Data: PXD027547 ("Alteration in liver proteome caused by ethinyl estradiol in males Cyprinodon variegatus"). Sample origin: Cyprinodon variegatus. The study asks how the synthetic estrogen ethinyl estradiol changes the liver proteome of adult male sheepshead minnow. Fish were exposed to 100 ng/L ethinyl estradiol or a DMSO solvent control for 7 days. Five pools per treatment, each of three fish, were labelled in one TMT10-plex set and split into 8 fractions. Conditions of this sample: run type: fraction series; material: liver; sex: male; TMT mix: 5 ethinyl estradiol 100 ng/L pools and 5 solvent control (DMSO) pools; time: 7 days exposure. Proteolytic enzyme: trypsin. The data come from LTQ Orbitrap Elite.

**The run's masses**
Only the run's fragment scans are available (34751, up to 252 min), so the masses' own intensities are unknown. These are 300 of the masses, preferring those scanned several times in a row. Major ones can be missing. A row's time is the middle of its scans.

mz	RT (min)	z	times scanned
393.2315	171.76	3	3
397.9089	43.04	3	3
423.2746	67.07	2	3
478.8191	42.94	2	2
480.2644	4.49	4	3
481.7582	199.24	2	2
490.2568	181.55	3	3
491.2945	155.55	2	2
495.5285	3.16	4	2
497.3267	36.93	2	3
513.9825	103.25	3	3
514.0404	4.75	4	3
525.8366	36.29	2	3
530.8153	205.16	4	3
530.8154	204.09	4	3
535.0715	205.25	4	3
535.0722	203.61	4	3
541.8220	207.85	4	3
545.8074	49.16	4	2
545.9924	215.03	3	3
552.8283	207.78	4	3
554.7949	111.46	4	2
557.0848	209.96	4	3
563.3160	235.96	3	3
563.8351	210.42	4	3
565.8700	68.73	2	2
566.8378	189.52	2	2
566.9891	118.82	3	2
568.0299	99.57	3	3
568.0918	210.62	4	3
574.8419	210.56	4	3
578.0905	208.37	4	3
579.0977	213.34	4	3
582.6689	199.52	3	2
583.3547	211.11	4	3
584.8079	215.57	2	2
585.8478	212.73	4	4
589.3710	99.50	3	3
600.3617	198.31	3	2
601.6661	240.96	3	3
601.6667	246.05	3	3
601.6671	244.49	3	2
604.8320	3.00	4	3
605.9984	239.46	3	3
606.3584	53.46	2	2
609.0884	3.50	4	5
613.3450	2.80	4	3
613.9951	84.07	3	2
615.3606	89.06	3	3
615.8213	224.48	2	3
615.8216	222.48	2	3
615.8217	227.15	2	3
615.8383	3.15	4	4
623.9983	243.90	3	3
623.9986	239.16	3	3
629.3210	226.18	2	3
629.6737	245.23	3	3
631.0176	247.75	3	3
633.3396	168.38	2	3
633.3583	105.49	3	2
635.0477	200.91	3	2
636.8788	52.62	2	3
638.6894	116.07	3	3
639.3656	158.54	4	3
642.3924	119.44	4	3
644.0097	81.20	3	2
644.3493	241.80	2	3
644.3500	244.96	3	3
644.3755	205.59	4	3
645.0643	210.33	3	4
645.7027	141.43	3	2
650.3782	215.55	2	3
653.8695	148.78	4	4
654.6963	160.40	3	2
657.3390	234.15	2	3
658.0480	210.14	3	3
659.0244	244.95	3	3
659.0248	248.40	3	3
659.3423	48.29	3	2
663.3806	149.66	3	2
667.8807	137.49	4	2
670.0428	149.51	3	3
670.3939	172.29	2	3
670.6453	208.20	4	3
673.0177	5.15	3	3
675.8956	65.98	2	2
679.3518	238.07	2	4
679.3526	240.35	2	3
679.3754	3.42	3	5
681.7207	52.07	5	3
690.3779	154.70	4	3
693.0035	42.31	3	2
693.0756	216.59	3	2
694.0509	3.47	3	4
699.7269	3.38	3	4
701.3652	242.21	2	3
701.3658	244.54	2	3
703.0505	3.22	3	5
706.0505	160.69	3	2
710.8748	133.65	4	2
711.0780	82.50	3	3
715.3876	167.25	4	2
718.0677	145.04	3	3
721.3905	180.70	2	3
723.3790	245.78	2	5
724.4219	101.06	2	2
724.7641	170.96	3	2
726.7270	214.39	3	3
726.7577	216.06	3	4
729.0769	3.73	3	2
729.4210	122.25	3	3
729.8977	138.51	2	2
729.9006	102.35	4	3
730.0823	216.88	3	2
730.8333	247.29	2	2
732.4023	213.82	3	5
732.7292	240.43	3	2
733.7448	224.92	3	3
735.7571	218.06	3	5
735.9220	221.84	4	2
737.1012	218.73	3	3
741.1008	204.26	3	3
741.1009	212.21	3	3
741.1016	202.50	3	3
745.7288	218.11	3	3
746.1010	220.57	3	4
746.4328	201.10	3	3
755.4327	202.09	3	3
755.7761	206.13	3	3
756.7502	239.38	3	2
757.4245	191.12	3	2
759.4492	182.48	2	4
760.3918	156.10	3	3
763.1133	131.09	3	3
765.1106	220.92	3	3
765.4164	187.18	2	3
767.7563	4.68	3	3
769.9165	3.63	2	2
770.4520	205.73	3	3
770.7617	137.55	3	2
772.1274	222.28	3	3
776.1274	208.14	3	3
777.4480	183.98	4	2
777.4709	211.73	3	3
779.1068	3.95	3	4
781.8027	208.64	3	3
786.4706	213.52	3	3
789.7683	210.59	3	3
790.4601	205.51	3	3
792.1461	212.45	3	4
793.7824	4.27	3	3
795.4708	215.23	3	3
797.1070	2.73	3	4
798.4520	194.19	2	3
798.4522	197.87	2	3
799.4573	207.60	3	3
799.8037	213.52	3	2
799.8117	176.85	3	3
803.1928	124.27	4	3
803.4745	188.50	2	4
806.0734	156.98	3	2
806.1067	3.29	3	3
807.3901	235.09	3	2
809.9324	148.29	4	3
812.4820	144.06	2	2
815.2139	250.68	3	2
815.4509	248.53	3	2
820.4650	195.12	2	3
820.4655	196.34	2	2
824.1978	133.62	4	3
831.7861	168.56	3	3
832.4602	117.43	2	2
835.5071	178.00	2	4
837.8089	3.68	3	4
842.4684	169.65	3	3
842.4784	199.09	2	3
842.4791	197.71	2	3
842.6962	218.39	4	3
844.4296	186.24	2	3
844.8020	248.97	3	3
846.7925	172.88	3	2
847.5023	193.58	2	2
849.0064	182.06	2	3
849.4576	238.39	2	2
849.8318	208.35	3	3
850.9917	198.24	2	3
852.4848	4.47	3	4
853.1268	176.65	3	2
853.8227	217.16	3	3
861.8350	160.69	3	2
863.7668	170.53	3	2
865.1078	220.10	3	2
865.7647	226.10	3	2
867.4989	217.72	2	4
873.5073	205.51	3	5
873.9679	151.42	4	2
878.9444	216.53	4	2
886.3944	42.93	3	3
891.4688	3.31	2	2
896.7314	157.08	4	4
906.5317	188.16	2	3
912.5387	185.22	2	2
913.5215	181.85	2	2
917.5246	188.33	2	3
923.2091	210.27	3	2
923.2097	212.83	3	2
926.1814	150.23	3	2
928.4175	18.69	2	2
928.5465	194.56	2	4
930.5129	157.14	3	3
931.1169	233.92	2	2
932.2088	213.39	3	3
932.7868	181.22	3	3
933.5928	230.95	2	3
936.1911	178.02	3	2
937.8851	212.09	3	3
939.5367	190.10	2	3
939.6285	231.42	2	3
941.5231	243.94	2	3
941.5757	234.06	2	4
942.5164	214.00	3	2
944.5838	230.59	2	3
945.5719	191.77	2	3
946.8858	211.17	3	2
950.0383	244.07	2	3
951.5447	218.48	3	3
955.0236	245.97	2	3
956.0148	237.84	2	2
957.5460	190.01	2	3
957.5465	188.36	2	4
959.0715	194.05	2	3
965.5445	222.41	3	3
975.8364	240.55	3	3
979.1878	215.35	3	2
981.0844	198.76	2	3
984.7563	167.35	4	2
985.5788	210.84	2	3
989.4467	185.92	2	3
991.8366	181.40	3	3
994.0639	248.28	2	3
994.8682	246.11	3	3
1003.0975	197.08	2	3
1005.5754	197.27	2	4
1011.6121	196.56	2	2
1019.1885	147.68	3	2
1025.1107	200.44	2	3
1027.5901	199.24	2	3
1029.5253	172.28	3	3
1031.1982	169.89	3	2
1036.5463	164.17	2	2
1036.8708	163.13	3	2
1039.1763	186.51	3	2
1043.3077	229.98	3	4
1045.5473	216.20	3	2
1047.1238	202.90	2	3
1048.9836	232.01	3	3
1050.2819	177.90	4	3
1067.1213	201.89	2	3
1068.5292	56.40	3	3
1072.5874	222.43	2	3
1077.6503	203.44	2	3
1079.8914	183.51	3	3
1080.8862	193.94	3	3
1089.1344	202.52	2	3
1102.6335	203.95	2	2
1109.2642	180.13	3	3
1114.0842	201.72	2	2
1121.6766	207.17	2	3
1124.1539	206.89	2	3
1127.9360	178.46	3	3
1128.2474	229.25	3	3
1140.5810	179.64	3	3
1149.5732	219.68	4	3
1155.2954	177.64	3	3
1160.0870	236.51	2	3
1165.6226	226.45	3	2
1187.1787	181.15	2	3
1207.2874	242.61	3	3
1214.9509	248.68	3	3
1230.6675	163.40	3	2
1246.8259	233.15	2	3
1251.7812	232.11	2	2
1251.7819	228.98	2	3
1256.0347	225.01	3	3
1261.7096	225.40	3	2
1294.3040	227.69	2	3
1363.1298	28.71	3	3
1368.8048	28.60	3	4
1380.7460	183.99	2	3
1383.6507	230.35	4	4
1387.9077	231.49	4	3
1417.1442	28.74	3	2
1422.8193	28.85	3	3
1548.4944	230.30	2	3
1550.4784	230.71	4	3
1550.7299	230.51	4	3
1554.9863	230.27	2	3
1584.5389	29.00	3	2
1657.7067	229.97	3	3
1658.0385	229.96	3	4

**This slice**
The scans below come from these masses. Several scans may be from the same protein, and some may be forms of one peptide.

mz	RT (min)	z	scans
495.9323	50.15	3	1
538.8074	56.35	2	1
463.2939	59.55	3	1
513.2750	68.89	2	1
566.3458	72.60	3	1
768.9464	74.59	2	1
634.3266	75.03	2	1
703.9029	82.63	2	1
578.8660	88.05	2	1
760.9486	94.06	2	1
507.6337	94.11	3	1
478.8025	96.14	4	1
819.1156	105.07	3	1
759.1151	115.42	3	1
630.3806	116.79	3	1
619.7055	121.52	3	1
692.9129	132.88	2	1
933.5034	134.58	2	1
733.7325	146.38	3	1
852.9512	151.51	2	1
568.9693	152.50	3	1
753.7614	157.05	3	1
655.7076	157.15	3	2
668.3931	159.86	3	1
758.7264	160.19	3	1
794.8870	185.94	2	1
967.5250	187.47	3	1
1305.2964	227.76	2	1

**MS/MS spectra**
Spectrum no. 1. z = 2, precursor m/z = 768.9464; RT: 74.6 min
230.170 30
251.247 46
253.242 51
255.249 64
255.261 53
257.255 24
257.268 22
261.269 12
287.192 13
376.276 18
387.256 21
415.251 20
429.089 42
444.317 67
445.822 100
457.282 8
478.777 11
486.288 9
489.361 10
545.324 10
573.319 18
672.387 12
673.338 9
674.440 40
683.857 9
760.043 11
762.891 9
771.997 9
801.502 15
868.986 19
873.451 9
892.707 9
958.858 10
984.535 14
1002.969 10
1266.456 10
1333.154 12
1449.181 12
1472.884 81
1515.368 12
What each peak is:
mz,ion
376.276,y1
489.361,y2
287.192,b1
415.251,b2
486.288,b3
573.319,b4
672.387,b5
801.502,y6-CH4SO
984.535,b9-CH4SO
387.256,a2
545.324,a4
230.170,intact tag
Hits:
1. [+229.1629]-GQASVTM[+15.9949]GALK[+229.1629]: very likely
Source protein: Uncharacterized protein (A0A3Q2DJ56)

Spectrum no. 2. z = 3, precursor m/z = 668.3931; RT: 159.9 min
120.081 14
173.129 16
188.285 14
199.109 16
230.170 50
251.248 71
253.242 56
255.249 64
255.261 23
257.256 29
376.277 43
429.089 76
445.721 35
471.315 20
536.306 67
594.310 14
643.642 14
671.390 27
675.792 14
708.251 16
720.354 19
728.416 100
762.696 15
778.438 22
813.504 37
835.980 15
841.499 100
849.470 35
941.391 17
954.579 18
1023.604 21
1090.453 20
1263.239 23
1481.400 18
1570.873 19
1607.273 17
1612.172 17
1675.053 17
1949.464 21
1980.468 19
What each peak is:
mz,ion
376.277,y1
536.306,y2
778.438,y4
849.470,y5
471.315,b2
671.390,b4
728.416,b5
841.499,b6
954.579,b7
1023.604,b8-H2O
813.504,a6
230.170,intact tag
Hits:
1. [+229.1629]-LQEAGLISIAELC[+57.0215]K[+229.1629]: near certain
Source protein: E3 UFM1-protein ligase 1 (A0A3Q2CWR1)

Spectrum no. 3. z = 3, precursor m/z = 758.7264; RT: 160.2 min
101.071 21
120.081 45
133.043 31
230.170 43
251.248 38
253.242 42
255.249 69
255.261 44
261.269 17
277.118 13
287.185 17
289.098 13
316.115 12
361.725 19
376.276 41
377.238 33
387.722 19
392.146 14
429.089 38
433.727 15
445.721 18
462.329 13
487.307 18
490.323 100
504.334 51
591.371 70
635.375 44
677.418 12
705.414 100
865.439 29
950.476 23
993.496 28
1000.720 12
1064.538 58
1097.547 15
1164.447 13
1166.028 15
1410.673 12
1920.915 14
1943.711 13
What each peak is:
mz,ion
376.276,y1
504.334,y2
635.375,y3
950.476,y6
1097.547,y7
377.238,b1
490.323,b2
591.371,b3
705.414,b4
865.439,b5
993.496,b6
1064.538,b7
487.307,y2-NH3
462.329,a2
677.418,a4
277.118,internal FE
289.098,internal C[+57.0215]Q
316.115,internal EDA
392.146,internal FED
101.071,imm(Q)
120.081,imm(F)
133.043,imm(C(cam))
230.170,intact tag
Hits:
1. [+229.1629]-FITNC[+57.0215]QALFEDAMQK[+229.1629]: near certain
Source protein: E3 UFM1-protein ligase 1 (A0A3Q2CWR1)

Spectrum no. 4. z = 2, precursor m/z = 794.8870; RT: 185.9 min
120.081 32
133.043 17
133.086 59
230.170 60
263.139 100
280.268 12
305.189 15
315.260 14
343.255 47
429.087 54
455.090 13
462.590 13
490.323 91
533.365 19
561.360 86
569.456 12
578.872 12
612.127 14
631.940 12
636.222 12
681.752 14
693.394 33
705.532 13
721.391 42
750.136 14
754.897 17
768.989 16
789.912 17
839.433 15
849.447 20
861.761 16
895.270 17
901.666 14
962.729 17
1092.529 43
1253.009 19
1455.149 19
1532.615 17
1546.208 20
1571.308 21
What each peak is: no ion series assigned
Hits: none found

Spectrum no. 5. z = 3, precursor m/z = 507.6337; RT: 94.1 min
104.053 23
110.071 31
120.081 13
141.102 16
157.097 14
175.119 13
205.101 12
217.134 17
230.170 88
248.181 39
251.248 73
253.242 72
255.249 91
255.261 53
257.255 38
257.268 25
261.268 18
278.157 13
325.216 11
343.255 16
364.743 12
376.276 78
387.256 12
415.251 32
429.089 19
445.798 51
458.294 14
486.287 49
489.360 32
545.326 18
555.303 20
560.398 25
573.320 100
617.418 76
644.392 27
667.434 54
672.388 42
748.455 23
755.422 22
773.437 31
Relative to scan 1, the neutral mass is about 16.00 Da lighter. Shared peaks include scan 1's b2, b3, b4, b5, y1 and y2.
What each peak is:
mz,ion
376.276,y1
489.360,y2
560.398,y3
617.418,y4
748.455,y5
415.251,b2
486.287,b3
573.320,b4
672.388,b5
773.437,b6
555.303,b4-H2O
755.422,b6-H2O
387.256,a2
458.294,a3
545.326,a4
644.392,a5
104.053,imm(M)
230.170,intact tag
Hits:
1. [+229.1629]-GQASVTMGALK[+229.1629]: near certain
Source protein: Uncharacterized protein (A0A3Q2DJ56)

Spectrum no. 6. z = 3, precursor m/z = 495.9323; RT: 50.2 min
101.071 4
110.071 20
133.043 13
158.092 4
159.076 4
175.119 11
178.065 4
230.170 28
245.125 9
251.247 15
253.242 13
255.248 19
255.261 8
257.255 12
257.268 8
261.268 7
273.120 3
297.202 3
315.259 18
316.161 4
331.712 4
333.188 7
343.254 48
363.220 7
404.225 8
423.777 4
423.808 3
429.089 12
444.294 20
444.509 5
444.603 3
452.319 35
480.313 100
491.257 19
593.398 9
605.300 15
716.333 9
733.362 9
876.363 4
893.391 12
What each peak is:
mz,ion
175.119,y1
333.188,y3
404.225,y4
491.257,y5
605.300,y6
733.362,y7
893.391,y8
343.254,b1
480.313,b2
593.398,b3
297.202,b3++
158.092,y1-NH3
245.125,y2-NH3
316.161,y3-NH3
716.333,y7-NH3
876.363,y8-NH3
315.259,a1
452.319,a2
159.076,internal SA
273.120,internal NSA
101.071,imm(Q)
110.071,imm(H)
133.043,imm(C(cam))
230.170,intact tag
Hits:
1. [+229.1629]-IHLC[+57.0215]QNSAASR: near certain
Source protein: NADH dehydrogenase [ubiquinone] 1 alpha subcomplex subunit 2 (A0A3Q2DB63)

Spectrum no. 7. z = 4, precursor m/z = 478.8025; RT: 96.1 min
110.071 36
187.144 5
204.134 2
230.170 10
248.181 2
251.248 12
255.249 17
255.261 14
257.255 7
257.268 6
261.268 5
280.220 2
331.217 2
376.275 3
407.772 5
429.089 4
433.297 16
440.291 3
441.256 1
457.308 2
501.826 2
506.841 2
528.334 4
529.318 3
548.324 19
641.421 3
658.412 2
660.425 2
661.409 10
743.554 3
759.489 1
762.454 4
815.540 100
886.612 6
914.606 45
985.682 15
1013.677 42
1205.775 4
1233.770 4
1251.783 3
What each peak is:
mz,ion
376.275,y1
433.297,y2
548.324,y3
661.409,y4
762.454,y5
815.540,b3
914.606,b4
1013.677,b5
1251.783,b7
441.256,y6-H2O++
1233.770,b7-H2O
886.612,a4
985.682,a5
110.071,imm(H)
230.170,intact tag
Hits:
1. [+229.1629]-K[+229.1629]LDVVHTLDGK[+229.1629]: near certain
Source protein: E3 UFM1-protein ligase 1 (A0A3Q2CWR1)

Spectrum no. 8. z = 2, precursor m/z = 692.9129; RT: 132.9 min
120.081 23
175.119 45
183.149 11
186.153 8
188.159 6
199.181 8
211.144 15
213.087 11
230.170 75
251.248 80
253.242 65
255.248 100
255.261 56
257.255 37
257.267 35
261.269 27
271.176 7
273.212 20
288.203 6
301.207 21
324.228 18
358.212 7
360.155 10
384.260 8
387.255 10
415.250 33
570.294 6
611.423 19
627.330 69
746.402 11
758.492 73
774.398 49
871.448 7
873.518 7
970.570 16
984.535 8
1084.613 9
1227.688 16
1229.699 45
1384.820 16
What each peak is:
mz,ion
175.119,y1
288.203,y2
611.423,y5
758.492,y6
873.518,y7
970.570,y8
1084.613,y9
301.207,b1
415.250,b2
627.330,b4
774.398,b5
871.448,b6
984.535,b7
271.176,y2-NH3
384.260,y3-NH3
273.212,a1
387.255,a2
746.402,a5
1384.820,precursor
324.228,internal PIL
358.212,internal FPI
360.155,internal PDF
570.294,internal PDFPI
120.081,imm(F)
230.170,intact tag
Hits:
1. [+229.1629]-ANPDFPILIR: near certain
Source protein: NADH dehydrogenase [ubiquinone] 1 alpha subcomplex subunit 2 (A0A3Q2DB63)

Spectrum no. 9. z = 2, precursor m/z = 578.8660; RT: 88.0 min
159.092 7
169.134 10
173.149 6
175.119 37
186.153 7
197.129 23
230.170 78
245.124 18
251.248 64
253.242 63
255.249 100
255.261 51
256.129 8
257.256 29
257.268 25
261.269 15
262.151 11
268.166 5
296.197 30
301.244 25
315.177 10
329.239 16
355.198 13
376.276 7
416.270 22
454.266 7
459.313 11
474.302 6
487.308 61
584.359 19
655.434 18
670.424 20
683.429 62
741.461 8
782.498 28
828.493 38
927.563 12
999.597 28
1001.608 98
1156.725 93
What each peak is:
mz,ion
175.119,y1
262.151,y2
474.302,y4
670.424,y6
741.461,y7
828.493,y8
329.239,b1
416.270,b2
487.308,b3
584.359,b4
683.429,b5
782.498,b6
245.124,y2-NH3
301.244,a1
459.313,a3
655.434,a5
1156.725,precursor
256.129,internal SAP
268.166,internal APV
296.197,internal PVV
355.198,internal SAPV
230.170,intact tag
Hits:
1. [+229.1629]-VSAPVVISR: near certain
Source protein: Urocanate hydratase (A0A3Q2CGQ3)

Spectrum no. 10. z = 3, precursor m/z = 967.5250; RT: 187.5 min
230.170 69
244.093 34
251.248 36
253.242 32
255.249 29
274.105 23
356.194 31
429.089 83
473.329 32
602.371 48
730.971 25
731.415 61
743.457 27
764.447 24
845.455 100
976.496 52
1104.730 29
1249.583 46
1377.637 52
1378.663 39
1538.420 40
What each peak is:
mz,ion
473.329,y2
743.457,y5
602.371,b4
731.415,b5
845.455,b6
976.496,b7
1249.583,b10
1377.637,b11
244.093,internal EN
274.105,internal SAD
356.194,internal LQN
230.170,intact tag
Hits:
1. [+229.1629]-SVSVENMSADQVAAALQNLAQAK[+229.1629]P: very likely
Source protein: NADH dehydrogenase [ubiquinone] 1 alpha subcomplex subunit 2 (A0A3Q2DB63)

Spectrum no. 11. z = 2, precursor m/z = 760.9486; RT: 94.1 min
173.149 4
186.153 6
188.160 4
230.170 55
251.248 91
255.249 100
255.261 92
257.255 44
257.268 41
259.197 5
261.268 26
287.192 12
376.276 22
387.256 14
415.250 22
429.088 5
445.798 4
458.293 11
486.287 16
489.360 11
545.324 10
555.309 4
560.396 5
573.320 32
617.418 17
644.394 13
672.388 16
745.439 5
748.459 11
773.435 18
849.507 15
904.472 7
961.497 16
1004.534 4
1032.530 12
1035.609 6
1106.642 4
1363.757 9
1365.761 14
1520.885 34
Same neutral mass as scan 5, in a different charge state and at about the same time. Shared peaks include scan 5's b4, b5, b6, y1, y2, y3, y4 and y5.
What each peak is:
mz,ion
376.276,y1
489.360,y2
560.396,y3
617.418,y4
748.459,y5
849.507,y6
1035.609,y8
1106.642,y9
287.192,b1
415.250,b2
486.287,b3
573.320,b4
672.388,b5
773.435,b6
904.472,b7
961.497,b8
1032.530,b9
555.309,b4-H2O
259.197,a1
387.256,a2
458.293,a3
545.324,a4
644.394,a5
745.439,a6
1004.534,a9
1520.885,precursor
230.170,intact tag
Hits:
1. [+229.1629]-GQASVTMGALK[+229.1629]: near certain
Source protein: Uncharacterized protein (A0A3Q2DJ56)

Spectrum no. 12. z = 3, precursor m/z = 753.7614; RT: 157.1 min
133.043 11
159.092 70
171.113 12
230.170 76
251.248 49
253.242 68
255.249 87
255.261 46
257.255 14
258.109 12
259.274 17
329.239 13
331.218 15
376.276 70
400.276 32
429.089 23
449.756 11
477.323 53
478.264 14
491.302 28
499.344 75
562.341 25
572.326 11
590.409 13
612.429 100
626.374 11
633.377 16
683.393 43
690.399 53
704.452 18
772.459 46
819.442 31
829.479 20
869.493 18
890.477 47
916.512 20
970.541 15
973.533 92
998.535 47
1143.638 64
What each peak is:
mz,ion
376.276,y1
491.302,y2
562.341,y3
633.377,y4
690.399,y5
819.442,y6
890.477,y7
329.239,b1
400.276,b2
499.344,b3
612.429,b4
772.459,b5
829.479,b6
916.512,b7
973.533,b8
1143.638,b10
171.113,internal AV
258.109,internal AEG
133.043,imm(C(cam))
230.170,intact tag
Hits:
1. [+229.1629]-VAVIC[+57.0215]GSGLGLLAEGAADK[+229.1629]: very likely
Source protein: Purine nucleoside phosphorylase (A0A3Q2G5L4)

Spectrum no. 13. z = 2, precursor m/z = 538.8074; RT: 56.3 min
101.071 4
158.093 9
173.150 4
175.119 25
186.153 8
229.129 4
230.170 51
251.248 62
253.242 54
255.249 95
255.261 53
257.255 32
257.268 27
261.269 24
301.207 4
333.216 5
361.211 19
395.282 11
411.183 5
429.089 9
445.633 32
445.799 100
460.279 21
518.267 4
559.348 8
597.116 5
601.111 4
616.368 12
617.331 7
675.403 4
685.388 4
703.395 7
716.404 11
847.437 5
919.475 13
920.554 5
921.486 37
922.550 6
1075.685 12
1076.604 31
What each peak is:
mz,ion
175.119,y1
518.267,y5
617.331,y6
716.404,y7
361.211,b1
460.279,b2
559.348,b3
616.368,b4
703.395,b5
158.093,y1-NH3
229.129,y2-NH3
685.388,b5-H2O
333.216,a1
675.403,a5
1076.604,precursor
101.071,imm(Q)
230.170,intact tag
Hits:
1. [+229.1629]-MVVGSQAR: near certain
Source protein: Urocanate hydratase (A0A3Q2CGQ3)

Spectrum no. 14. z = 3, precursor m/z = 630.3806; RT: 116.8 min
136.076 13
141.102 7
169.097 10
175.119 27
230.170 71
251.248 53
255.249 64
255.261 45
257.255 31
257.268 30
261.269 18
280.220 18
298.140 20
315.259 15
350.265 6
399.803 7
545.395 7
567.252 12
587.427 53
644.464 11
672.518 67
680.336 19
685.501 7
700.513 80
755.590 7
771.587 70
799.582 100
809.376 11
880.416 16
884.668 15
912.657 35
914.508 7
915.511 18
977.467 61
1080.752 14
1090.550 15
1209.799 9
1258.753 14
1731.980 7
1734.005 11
What each peak is:
mz,ion
175.119,y1
567.252,y5
680.336,y6
809.376,y7
880.416,y8
977.467,y9
1090.550,y10
587.427,b1
700.513,b2
799.582,b3
912.657,b4
1080.752,b6
1209.799,b7
672.518,a2
771.587,a3
884.668,a4
141.102,internal PA-CO
169.097,internal PA
298.140,internal PAE
136.076,imm(Y)
230.170,intact tag
Hits:
1. [+229.1629]-K[+229.1629]LVIPAELGYGDR: near certain
Source protein: peptidylprolyl isomerase (A0A3Q2CXS1)

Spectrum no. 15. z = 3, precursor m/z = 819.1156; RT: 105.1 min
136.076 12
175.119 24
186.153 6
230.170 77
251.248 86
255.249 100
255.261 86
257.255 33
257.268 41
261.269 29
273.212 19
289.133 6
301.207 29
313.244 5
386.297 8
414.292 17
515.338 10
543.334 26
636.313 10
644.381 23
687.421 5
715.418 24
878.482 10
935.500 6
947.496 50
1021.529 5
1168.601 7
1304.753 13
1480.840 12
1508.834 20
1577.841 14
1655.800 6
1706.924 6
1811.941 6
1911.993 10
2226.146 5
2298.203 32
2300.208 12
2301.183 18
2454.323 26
What each peak is:
mz,ion
175.119,y1
636.313,y6
947.496,y9
1304.753,y10
1577.841,y13
1811.941,y15
1021.529,y17++
301.207,b1
414.292,b2
543.334,b3
644.381,b4
715.418,b5
878.482,b6
935.500,b7
1508.834,b10
1706.924,b12
289.133,y2-NH3
273.212,a1
386.297,a2
515.338,a3
687.421,a5
1480.840,a10
136.076,imm(Y)
230.170,intact tag
Hits:
1. [+229.1629]-ALETAYGSEK[+229.1629]PTLTSAAMR: near certain
Source protein: Aldo-keto reductase family 7, member A3 (aflatoxin aldehyde reductase) (A0A3Q2GI98)

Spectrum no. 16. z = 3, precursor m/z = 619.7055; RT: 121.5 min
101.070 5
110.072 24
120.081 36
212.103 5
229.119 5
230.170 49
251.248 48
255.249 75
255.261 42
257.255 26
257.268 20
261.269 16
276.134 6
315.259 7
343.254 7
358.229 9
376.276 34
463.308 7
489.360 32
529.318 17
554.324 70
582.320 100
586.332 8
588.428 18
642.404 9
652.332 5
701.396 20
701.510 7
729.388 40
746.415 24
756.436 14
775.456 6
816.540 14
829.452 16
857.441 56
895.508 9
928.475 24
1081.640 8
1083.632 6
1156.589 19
What each peak is:
mz,ion
376.276,y1
489.360,y2
588.428,y3
701.510,y4
816.540,y5
358.229,b1
582.320,b3
729.388,b4
857.441,b5
928.475,b6
1156.589,b8
554.324,a3
701.396,a4
829.452,a5
229.119,internal ID
276.134,internal FQ
101.070,imm(Q)
110.072,imm(H)
120.081,imm(F)
230.170,intact tag
Hits:
1. [+229.1629]-QSHFQAIDLVLK[+229.1629]: near certain
Source protein: Aldo-keto reductase family 7, member A3 (aflatoxin aldehyde reductase) (A0A3Q2GI98)

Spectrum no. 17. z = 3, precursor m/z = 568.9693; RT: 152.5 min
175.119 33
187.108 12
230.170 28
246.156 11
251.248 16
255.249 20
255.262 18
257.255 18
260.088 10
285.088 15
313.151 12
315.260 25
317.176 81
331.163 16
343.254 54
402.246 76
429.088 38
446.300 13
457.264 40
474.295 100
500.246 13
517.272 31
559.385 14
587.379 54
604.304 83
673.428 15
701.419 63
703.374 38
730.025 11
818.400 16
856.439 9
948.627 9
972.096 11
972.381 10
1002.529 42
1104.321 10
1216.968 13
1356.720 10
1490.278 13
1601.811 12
What each peak is:
mz,ion
175.119,y1
246.156,y2
402.246,y4
517.272,y5
604.304,y6
703.374,y7
818.400,y8
343.254,b1
474.295,b2
587.379,b3
701.419,b4
1002.529,b6
500.246,y5-NH3
315.260,a1
446.300,a2
559.385,a3
673.428,a4
187.108,internal VS
260.088,internal SN[+0.9840]G
230.170,intact tag
Hits:
1. [+229.1629]-LMLNWDVSN[+0.9840]GVAR: near certain
Source protein: Urocanate hydratase (A0A3Q2CGQ3)

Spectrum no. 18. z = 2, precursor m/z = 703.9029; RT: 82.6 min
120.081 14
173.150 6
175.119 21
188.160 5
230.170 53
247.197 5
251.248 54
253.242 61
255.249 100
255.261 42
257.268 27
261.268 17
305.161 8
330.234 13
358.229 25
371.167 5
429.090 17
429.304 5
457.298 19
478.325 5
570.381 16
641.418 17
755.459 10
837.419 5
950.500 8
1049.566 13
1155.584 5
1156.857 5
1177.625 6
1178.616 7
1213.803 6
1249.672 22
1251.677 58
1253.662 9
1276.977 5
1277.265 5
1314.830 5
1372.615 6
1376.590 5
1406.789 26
What each peak is:
mz,ion
175.119,y1
837.419,y7
950.500,y8
1049.566,y9
358.229,b1
457.298,b2
570.381,b3
641.418,b4
755.459,b5
305.161,y2-NH3
330.234,a1
429.304,a2
1406.789,precursor
120.081,imm(F)
230.170,intact tag
Hits:
1. [+229.1629]-QVLANQTTFR: near certain
Source protein: Protein-glutamine gamma-glutamyltransferase K (A0A3Q2DTV0)

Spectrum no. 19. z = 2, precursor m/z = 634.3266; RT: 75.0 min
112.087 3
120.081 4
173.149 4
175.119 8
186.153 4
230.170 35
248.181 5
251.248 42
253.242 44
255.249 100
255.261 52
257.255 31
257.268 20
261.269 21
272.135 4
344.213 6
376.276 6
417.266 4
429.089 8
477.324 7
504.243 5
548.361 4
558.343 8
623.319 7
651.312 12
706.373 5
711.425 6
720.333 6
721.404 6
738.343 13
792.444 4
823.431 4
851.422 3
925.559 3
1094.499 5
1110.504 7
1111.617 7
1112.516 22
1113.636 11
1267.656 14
What each peak is:
mz,ion
175.119,y1
504.243,b3
651.312,b4
738.343,b5
851.422,b6
272.135,y2-NH3
720.333,b5-H2O
623.319,a4
823.431,a6
112.087,imm(R-NH3)
120.081,imm(F)
230.170,intact tag
Hits:
1. [+229.1629]-GC[+57.0215]GFSLQNR: very likely
Source protein: Putative gamma-glutamyltransferase YwrD (A0A3Q2FTI5)

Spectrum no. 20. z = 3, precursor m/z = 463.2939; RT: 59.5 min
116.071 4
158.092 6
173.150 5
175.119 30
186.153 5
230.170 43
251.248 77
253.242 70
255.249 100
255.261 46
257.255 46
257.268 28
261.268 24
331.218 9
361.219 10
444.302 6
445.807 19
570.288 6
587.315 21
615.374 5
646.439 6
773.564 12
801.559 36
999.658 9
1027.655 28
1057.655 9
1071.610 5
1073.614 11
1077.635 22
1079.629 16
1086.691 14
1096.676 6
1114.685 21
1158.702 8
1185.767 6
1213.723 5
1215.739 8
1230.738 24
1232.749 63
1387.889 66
What each peak is:
mz,ion
175.119,y1
361.219,y3
587.315,y5
1057.655,y7
331.218,b1
444.302,b2
801.559,b3
1027.655,b5
1114.685,b6
158.092,y1-NH3
570.288,y5-NH3
1096.676,b6-H2O
773.564,a3
999.658,a5
1086.691,a6
230.170,intact tag
Hits:
1. [+229.1629]-TLK[+229.1629]PESVR: near certain
Source protein: Aldo-keto reductase family 7, member A3 (aflatoxin aldehyde reductase) (A0A3Q2GI98)

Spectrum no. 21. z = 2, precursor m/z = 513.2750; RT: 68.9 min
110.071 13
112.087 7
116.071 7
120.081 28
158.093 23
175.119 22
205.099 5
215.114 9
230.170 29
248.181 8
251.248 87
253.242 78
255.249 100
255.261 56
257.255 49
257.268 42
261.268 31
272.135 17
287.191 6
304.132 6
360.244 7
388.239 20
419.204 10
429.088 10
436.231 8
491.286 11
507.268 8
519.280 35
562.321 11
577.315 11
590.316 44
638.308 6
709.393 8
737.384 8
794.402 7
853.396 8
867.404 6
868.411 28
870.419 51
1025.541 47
What each peak is:
mz,ion
175.119,y1
436.231,y4
507.268,y5
638.308,y6
287.191,b1
388.239,b2
519.280,b3
590.316,b4
737.384,b5
794.402,b6
158.093,y1-NH3
215.114,y2-NH3
272.135,y3-NH3
419.204,y4-NH3
360.244,a2
491.286,a3
562.321,a4
709.393,a5
1025.541,precursor
304.132,internal TMA
112.087,imm(R-NH3)
120.081,imm(F)
230.170,intact tag
Hits:
1. [+229.1629]-GTMAFGGR: near certain
Source protein: Aldo-keto reductase family 7, member A3 (aflatoxin aldehyde reductase) (A0A3Q2GI98)

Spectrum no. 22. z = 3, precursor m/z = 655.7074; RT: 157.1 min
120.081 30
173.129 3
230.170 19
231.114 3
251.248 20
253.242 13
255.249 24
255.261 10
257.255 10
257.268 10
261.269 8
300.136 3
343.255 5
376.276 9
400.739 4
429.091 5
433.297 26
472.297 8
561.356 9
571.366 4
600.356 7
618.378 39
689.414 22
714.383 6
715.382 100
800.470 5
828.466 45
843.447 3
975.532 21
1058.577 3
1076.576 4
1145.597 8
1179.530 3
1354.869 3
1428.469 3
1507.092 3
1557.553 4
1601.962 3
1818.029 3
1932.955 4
What each peak is:
mz,ion
376.276,y1
433.297,y2
561.356,y3
618.378,y4
689.414,y5
343.255,b1
472.297,b2
600.356,b3
715.382,b4
828.466,b5
975.532,b6
1076.576,b7
1058.577,b7-H2O
1145.597,b8-H2O
800.470,a5
120.081,imm(F)
230.170,intact tag
Hits:
1. [+229.1629]-LEQDIFTSLAGQGK[+229.1629]: near certain
Source protein: GDP-mannose pyrophosphorylase Aa (A0A3Q2FJ86)

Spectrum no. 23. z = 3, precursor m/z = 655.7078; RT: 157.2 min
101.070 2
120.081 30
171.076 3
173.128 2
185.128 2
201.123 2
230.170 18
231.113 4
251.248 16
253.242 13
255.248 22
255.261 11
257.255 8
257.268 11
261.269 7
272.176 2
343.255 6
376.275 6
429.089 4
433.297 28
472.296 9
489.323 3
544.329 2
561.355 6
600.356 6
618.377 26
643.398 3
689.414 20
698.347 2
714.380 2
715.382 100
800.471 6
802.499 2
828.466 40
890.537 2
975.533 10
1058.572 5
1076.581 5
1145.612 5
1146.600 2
Same precursor as scan 22 and at about the same time. Shared peaks include that scan's b5, b6, b7, y1, y2, y3, y4 and y5.
What each peak is:
mz,ion
376.275,y1
433.297,y2
561.355,y3
618.377,y4
689.414,y5
802.499,y6
343.255,b1
472.296,b2
600.356,b3
715.382,b4
828.466,b5
975.533,b6
1076.581,b7
544.329,y3-NH3
1058.572,b7-H2O
1145.612,b8-H2O
800.471,a5
173.128,internal SL-CO
185.128,internal LA
201.123,internal SL
101.070,imm(Q)
120.081,imm(F)
230.170,intact tag
Hits:
1. [+229.1629]-LEQDIFTSLAGQGK[+229.1629]: near certain
Source protein: GDP-mannose pyrophosphorylase Aa (A0A3Q2FJ86)

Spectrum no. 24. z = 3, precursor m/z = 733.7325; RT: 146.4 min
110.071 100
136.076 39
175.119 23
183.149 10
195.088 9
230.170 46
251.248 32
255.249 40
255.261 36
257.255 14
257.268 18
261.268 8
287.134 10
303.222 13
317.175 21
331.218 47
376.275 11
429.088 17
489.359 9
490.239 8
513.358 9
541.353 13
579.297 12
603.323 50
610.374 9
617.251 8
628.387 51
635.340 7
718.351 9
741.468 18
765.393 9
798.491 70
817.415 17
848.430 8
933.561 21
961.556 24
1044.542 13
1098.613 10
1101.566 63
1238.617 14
What each peak is:
mz,ion
175.119,y1
490.239,y3
603.323,y4
718.351,y5
817.415,y6
1044.542,y8
1101.566,y9
1238.617,y10
331.218,b1
541.353,b3
628.387,b4
741.468,b5
798.491,b6
961.556,b7
1098.613,b8
635.340,b10++
287.134,y2-NH3
610.374,b4-H2O
303.222,a1
513.358,a3
933.561,a7
195.088,internal HG
110.071,imm(H)
136.076,imm(Y)
230.170,intact tag
Hits:
1. [+229.1629]-TPLSLGYHGNIVDLWER: near certain
Source protein: Urocanate hydratase (A0A3Q2CGQ3)

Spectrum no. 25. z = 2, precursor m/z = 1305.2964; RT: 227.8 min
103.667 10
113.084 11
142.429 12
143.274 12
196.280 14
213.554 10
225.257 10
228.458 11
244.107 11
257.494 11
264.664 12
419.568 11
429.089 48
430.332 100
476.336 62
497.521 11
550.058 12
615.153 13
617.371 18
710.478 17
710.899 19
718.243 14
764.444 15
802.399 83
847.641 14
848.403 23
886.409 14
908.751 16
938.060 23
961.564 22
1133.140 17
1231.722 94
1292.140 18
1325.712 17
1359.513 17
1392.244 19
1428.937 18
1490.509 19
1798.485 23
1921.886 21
What each peak is: no ion series assigned
Hits: none found

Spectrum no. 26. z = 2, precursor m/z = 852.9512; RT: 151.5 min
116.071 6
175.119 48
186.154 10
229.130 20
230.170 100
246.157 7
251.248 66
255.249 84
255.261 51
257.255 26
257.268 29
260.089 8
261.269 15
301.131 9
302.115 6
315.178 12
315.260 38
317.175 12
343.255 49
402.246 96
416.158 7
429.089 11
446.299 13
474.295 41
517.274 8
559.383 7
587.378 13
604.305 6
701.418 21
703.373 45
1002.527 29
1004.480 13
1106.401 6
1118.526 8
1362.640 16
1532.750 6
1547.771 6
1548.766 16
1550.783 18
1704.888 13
The same neutral mass as scan 17, at another charge. The peaks in common include that scan's b4, b6, y1, y2, y4, y5, y6 and y7.
What each peak is:
mz,ion
175.119,y1
246.157,y2
402.246,y4
517.274,y5
604.305,y6
703.373,y7
1004.480,y9
1118.526,y10
1362.640,y12
343.255,b1
474.295,b2
587.378,b3
701.418,b4
1002.527,b6
229.130,y2-NH3
315.260,a1
446.299,a2
559.383,a3
1704.888,precursor
260.089,internal SN[+0.9840]G
301.131,internal NW
302.115,internal WD
416.158,internal NWD
230.170,intact tag
Hits:
1. [+229.1629]-LMLNWDVSN[+0.9840]GVAR: near certain
Source protein: Urocanate hydratase (A0A3Q2CGQ3)

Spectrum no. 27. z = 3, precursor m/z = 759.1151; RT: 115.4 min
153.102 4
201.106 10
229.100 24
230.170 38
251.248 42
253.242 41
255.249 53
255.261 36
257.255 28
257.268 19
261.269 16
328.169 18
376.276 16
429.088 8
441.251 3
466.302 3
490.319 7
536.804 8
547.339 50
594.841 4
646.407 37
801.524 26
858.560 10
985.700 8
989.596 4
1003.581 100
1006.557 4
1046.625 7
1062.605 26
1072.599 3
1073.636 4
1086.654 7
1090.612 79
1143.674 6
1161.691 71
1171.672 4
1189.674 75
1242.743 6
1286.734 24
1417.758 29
What each peak is:
mz,ion
376.276,y1
490.319,y2
547.339,y3
646.407,y4
858.560,y6
989.596,y7
1086.654,y8
801.524,b3
1003.581,b5
1090.612,b6
1189.674,b7
1286.734,b8
1072.599,b6-H2O
536.804,b6-H2O++
1171.672,b7-H2O
1161.691,a7
201.106,internal PM-CO
229.100,internal PM
328.169,internal VPM
441.251,internal PMVL
230.170,intact tag
Hits:
1. [+229.1629]-VK[+229.1629]DSDSVPMVLVGNK[+229.1629]: near certain
Source protein: a variant or close relative of GTPase KRas (A0A3Q2CHR9)

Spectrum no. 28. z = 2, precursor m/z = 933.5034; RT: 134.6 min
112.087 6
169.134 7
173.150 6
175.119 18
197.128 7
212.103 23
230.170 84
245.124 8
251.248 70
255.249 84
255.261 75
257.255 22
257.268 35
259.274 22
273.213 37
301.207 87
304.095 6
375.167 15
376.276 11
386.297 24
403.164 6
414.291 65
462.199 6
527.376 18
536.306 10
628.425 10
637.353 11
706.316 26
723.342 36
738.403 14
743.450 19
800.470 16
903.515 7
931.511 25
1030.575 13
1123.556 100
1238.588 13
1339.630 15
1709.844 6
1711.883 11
What each peak is:
mz,ion
175.119,y1
723.342,y6
1123.556,y10
1238.588,y11
1339.630,y12
301.207,b1
414.291,b2
527.376,b3
628.425,b4
743.450,b5
800.470,b6
931.511,b7
1030.575,b8
245.124,y2-NH3
706.316,y6-NH3
273.213,a1
386.297,a2
903.515,a7
212.103,internal PN
304.095,internal N[+0.9840]GM
375.167,internal PNY
403.164,internal N[+0.9840]GMV
462.199,internal PNYS
112.087,imm(R-NH3)
230.170,intact tag
Hits:
1. [+229.1629]-AIITN[+0.9840]GMVIPNYSSR: near certain
Source protein: Urocanate hydratase (A0A3Q2CGQ3)

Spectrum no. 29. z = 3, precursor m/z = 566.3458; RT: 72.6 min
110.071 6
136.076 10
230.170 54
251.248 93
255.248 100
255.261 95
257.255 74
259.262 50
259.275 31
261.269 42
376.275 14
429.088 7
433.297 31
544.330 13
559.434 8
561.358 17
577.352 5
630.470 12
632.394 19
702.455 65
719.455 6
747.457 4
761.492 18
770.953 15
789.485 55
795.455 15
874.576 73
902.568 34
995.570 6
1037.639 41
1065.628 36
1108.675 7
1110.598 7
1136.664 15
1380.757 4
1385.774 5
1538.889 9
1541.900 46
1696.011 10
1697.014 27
What each peak is:
mz,ion
376.275,y1
795.455,y5
995.570,y7
1110.598,y8
702.455,b2
789.485,b3
902.568,b4
559.434,a1
761.492,a3
874.576,a4
1697.014,precursor
230.170,intact tag
Hits:
1. [+229.1629]-K[+229.1629]DSLFGTNK[+229.1629]: likely
Source protein: ST8 alpha-N-acetyl-neuraminide alpha-2,8-sialyltransferase 3 (A0A3Q2E8E3), if the peptide is right

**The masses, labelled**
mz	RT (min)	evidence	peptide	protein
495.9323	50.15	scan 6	[+229.1629]-IHLC[+57.0215]QNSAASR	NADH dehydrogenase [ubiquinone] 1 alpha subcomplex subunit 2 (A0A3Q2DB63)
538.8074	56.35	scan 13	[+229.1629]-MVVGSQAR	Urocanate hydratase (A0A3Q2CGQ3)
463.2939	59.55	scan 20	[+229.1629]-TLK[+229.1629]PESVR	Aldo-keto reductase family 7, member A3 (aflatoxin aldehyde reductase) (A0A3Q2GI98)
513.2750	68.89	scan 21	[+229.1629]-GTMAFGGR	Aldo-keto reductase family 7, member A3 (aflatoxin aldehyde reductase) (A0A3Q2GI98)
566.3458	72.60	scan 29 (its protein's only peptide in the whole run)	[+229.1629]-K[+229.1629]DSLFGTNK[+229.1629] (uncertain)	ST8 alpha-N-acetyl-neuraminide alpha-2,8-sialyltransferase 3 (A0A3Q2E8E3), if the peptide is right (rests on one peptide)
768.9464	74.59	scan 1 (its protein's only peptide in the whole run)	[+229.1629]-GQASVTM[+15.9949]GALK[+229.1629]	Uncharacterized protein (A0A3Q2DJ56) (rests on one peptide)
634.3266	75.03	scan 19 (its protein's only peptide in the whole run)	[+229.1629]-GC[+57.0215]GFSLQNR	Putative gamma-glutamyltransferase YwrD (A0A3Q2FTI5) (rests on one peptide)
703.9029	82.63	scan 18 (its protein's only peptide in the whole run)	[+229.1629]-QVLANQTTFR	Protein-glutamine gamma-glutamyltransferase K (A0A3Q2DTV0) (rests on one peptide)
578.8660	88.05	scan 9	[+229.1629]-VSAPVVISR	Urocanate hydratase (A0A3Q2CGQ3)
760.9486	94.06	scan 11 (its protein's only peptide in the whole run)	[+229.1629]-GQASVTMGALK[+229.1629]	Uncharacterized protein (A0A3Q2DJ56) (rests on one peptide)
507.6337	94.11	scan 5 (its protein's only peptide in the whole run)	[+229.1629]-GQASVTMGALK[+229.1629]	Uncharacterized protein (A0A3Q2DJ56) (rests on one peptide)
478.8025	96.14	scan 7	[+229.1629]-K[+229.1629]LDVVHTLDGK[+229.1629]	E3 UFM1-protein ligase 1 (A0A3Q2CWR1)
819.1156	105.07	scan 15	[+229.1629]-ALETAYGSEK[+229.1629]PTLTSAAMR	Aldo-keto reductase family 7, member A3 (aflatoxin aldehyde reductase) (A0A3Q2GI98)
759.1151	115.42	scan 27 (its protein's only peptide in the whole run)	[+229.1629]-VK[+229.1629]DSDSVPMVLVGNK[+229.1629]	a variant or close relative of GTPase KRas (A0A3Q2CHR9) (rests on one peptide)
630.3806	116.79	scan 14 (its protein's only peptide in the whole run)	[+229.1629]-K[+229.1629]LVIPAELGYGDR	peptidylprolyl isomerase (A0A3Q2CXS1) (rests on one peptide)
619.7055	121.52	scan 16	[+229.1629]-QSHFQAIDLVLK[+229.1629]	Aldo-keto reductase family 7, member A3 (aflatoxin aldehyde reductase) (A0A3Q2GI98)
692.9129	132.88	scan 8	[+229.1629]-ANPDFPILIR	NADH dehydrogenase [ubiquinone] 1 alpha subcomplex subunit 2 (A0A3Q2DB63)
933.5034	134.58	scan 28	[+229.1629]-AIITN[+0.9840]GMVIPNYSSR	Urocanate hydratase (A0A3Q2CGQ3)
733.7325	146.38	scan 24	[+229.1629]-TPLSLGYHGNIVDLWER	Urocanate hydratase (A0A3Q2CGQ3)
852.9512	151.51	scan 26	[+229.1629]-LMLNWDVSN[+0.9840]GVAR	Urocanate hydratase (A0A3Q2CGQ3)
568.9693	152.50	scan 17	[+229.1629]-LMLNWDVSN[+0.9840]GVAR	Urocanate hydratase (A0A3Q2CGQ3)
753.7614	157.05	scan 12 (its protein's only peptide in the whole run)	[+229.1629]-VAVIC[+57.0215]GSGLGLLAEGAADK[+229.1629]	Purine nucleoside phosphorylase (A0A3Q2G5L4) (rests on one peptide)
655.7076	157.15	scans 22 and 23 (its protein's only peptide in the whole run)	[+229.1629]-LEQDIFTSLAGQGK[+229.1629]	GDP-mannose pyrophosphorylase Aa (A0A3Q2FJ86) (rests on one peptide)
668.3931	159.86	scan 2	[+229.1629]-LQEAGLISIAELC[+57.0215]K[+229.1629]	E3 UFM1-protein ligase 1 (A0A3Q2CWR1)
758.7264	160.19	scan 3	[+229.1629]-FITNC[+57.0215]QALFEDAMQK[+229.1629]	E3 UFM1-protein ligase 1 (A0A3Q2CWR1)
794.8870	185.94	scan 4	no label	-
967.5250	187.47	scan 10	[+229.1629]-SVSVENMSADQVAAALQNLAQAK[+229.1629]P	NADH dehydrogenase [ubiquinone] 1 alpha subcomplex subunit 2 (A0A3Q2DB63)
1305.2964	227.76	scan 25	no label	-

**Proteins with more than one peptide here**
- Scans 2, 3 and 7: 3 peptides of E3 UFM1-protein ligase 1 (A0A3Q2CWR1). These scans cover residues 44-54, 131-144 and 342-356 of its 736 residues.
- Scans 6, 8 and 10: 3 peptides of NADH dehydrogenase [ubiquinone] 1 alpha subcomplex subunit 2 (A0A3Q2DB63). These scans cover residues 21-31, 47-56 and 76-99 of its 99 residues.
- Scans 9, 13, 17, 24, 26 and 28: 5 peptides of Urocanate hydratase (A0A3Q2CGQ3). These scans cover residues 174-188, 308-324, 502-509, 534-542 and 620-632 of its 675 residues.
- Scans 15, 16, 20 and 21: 4 peptides of Aldo-keto reductase family 7, member A3 (aflatoxin aldehyde reductase) (A0A3Q2GI98). These scans cover residues 41-48, 106-113 and 260-290 of its 352 residues.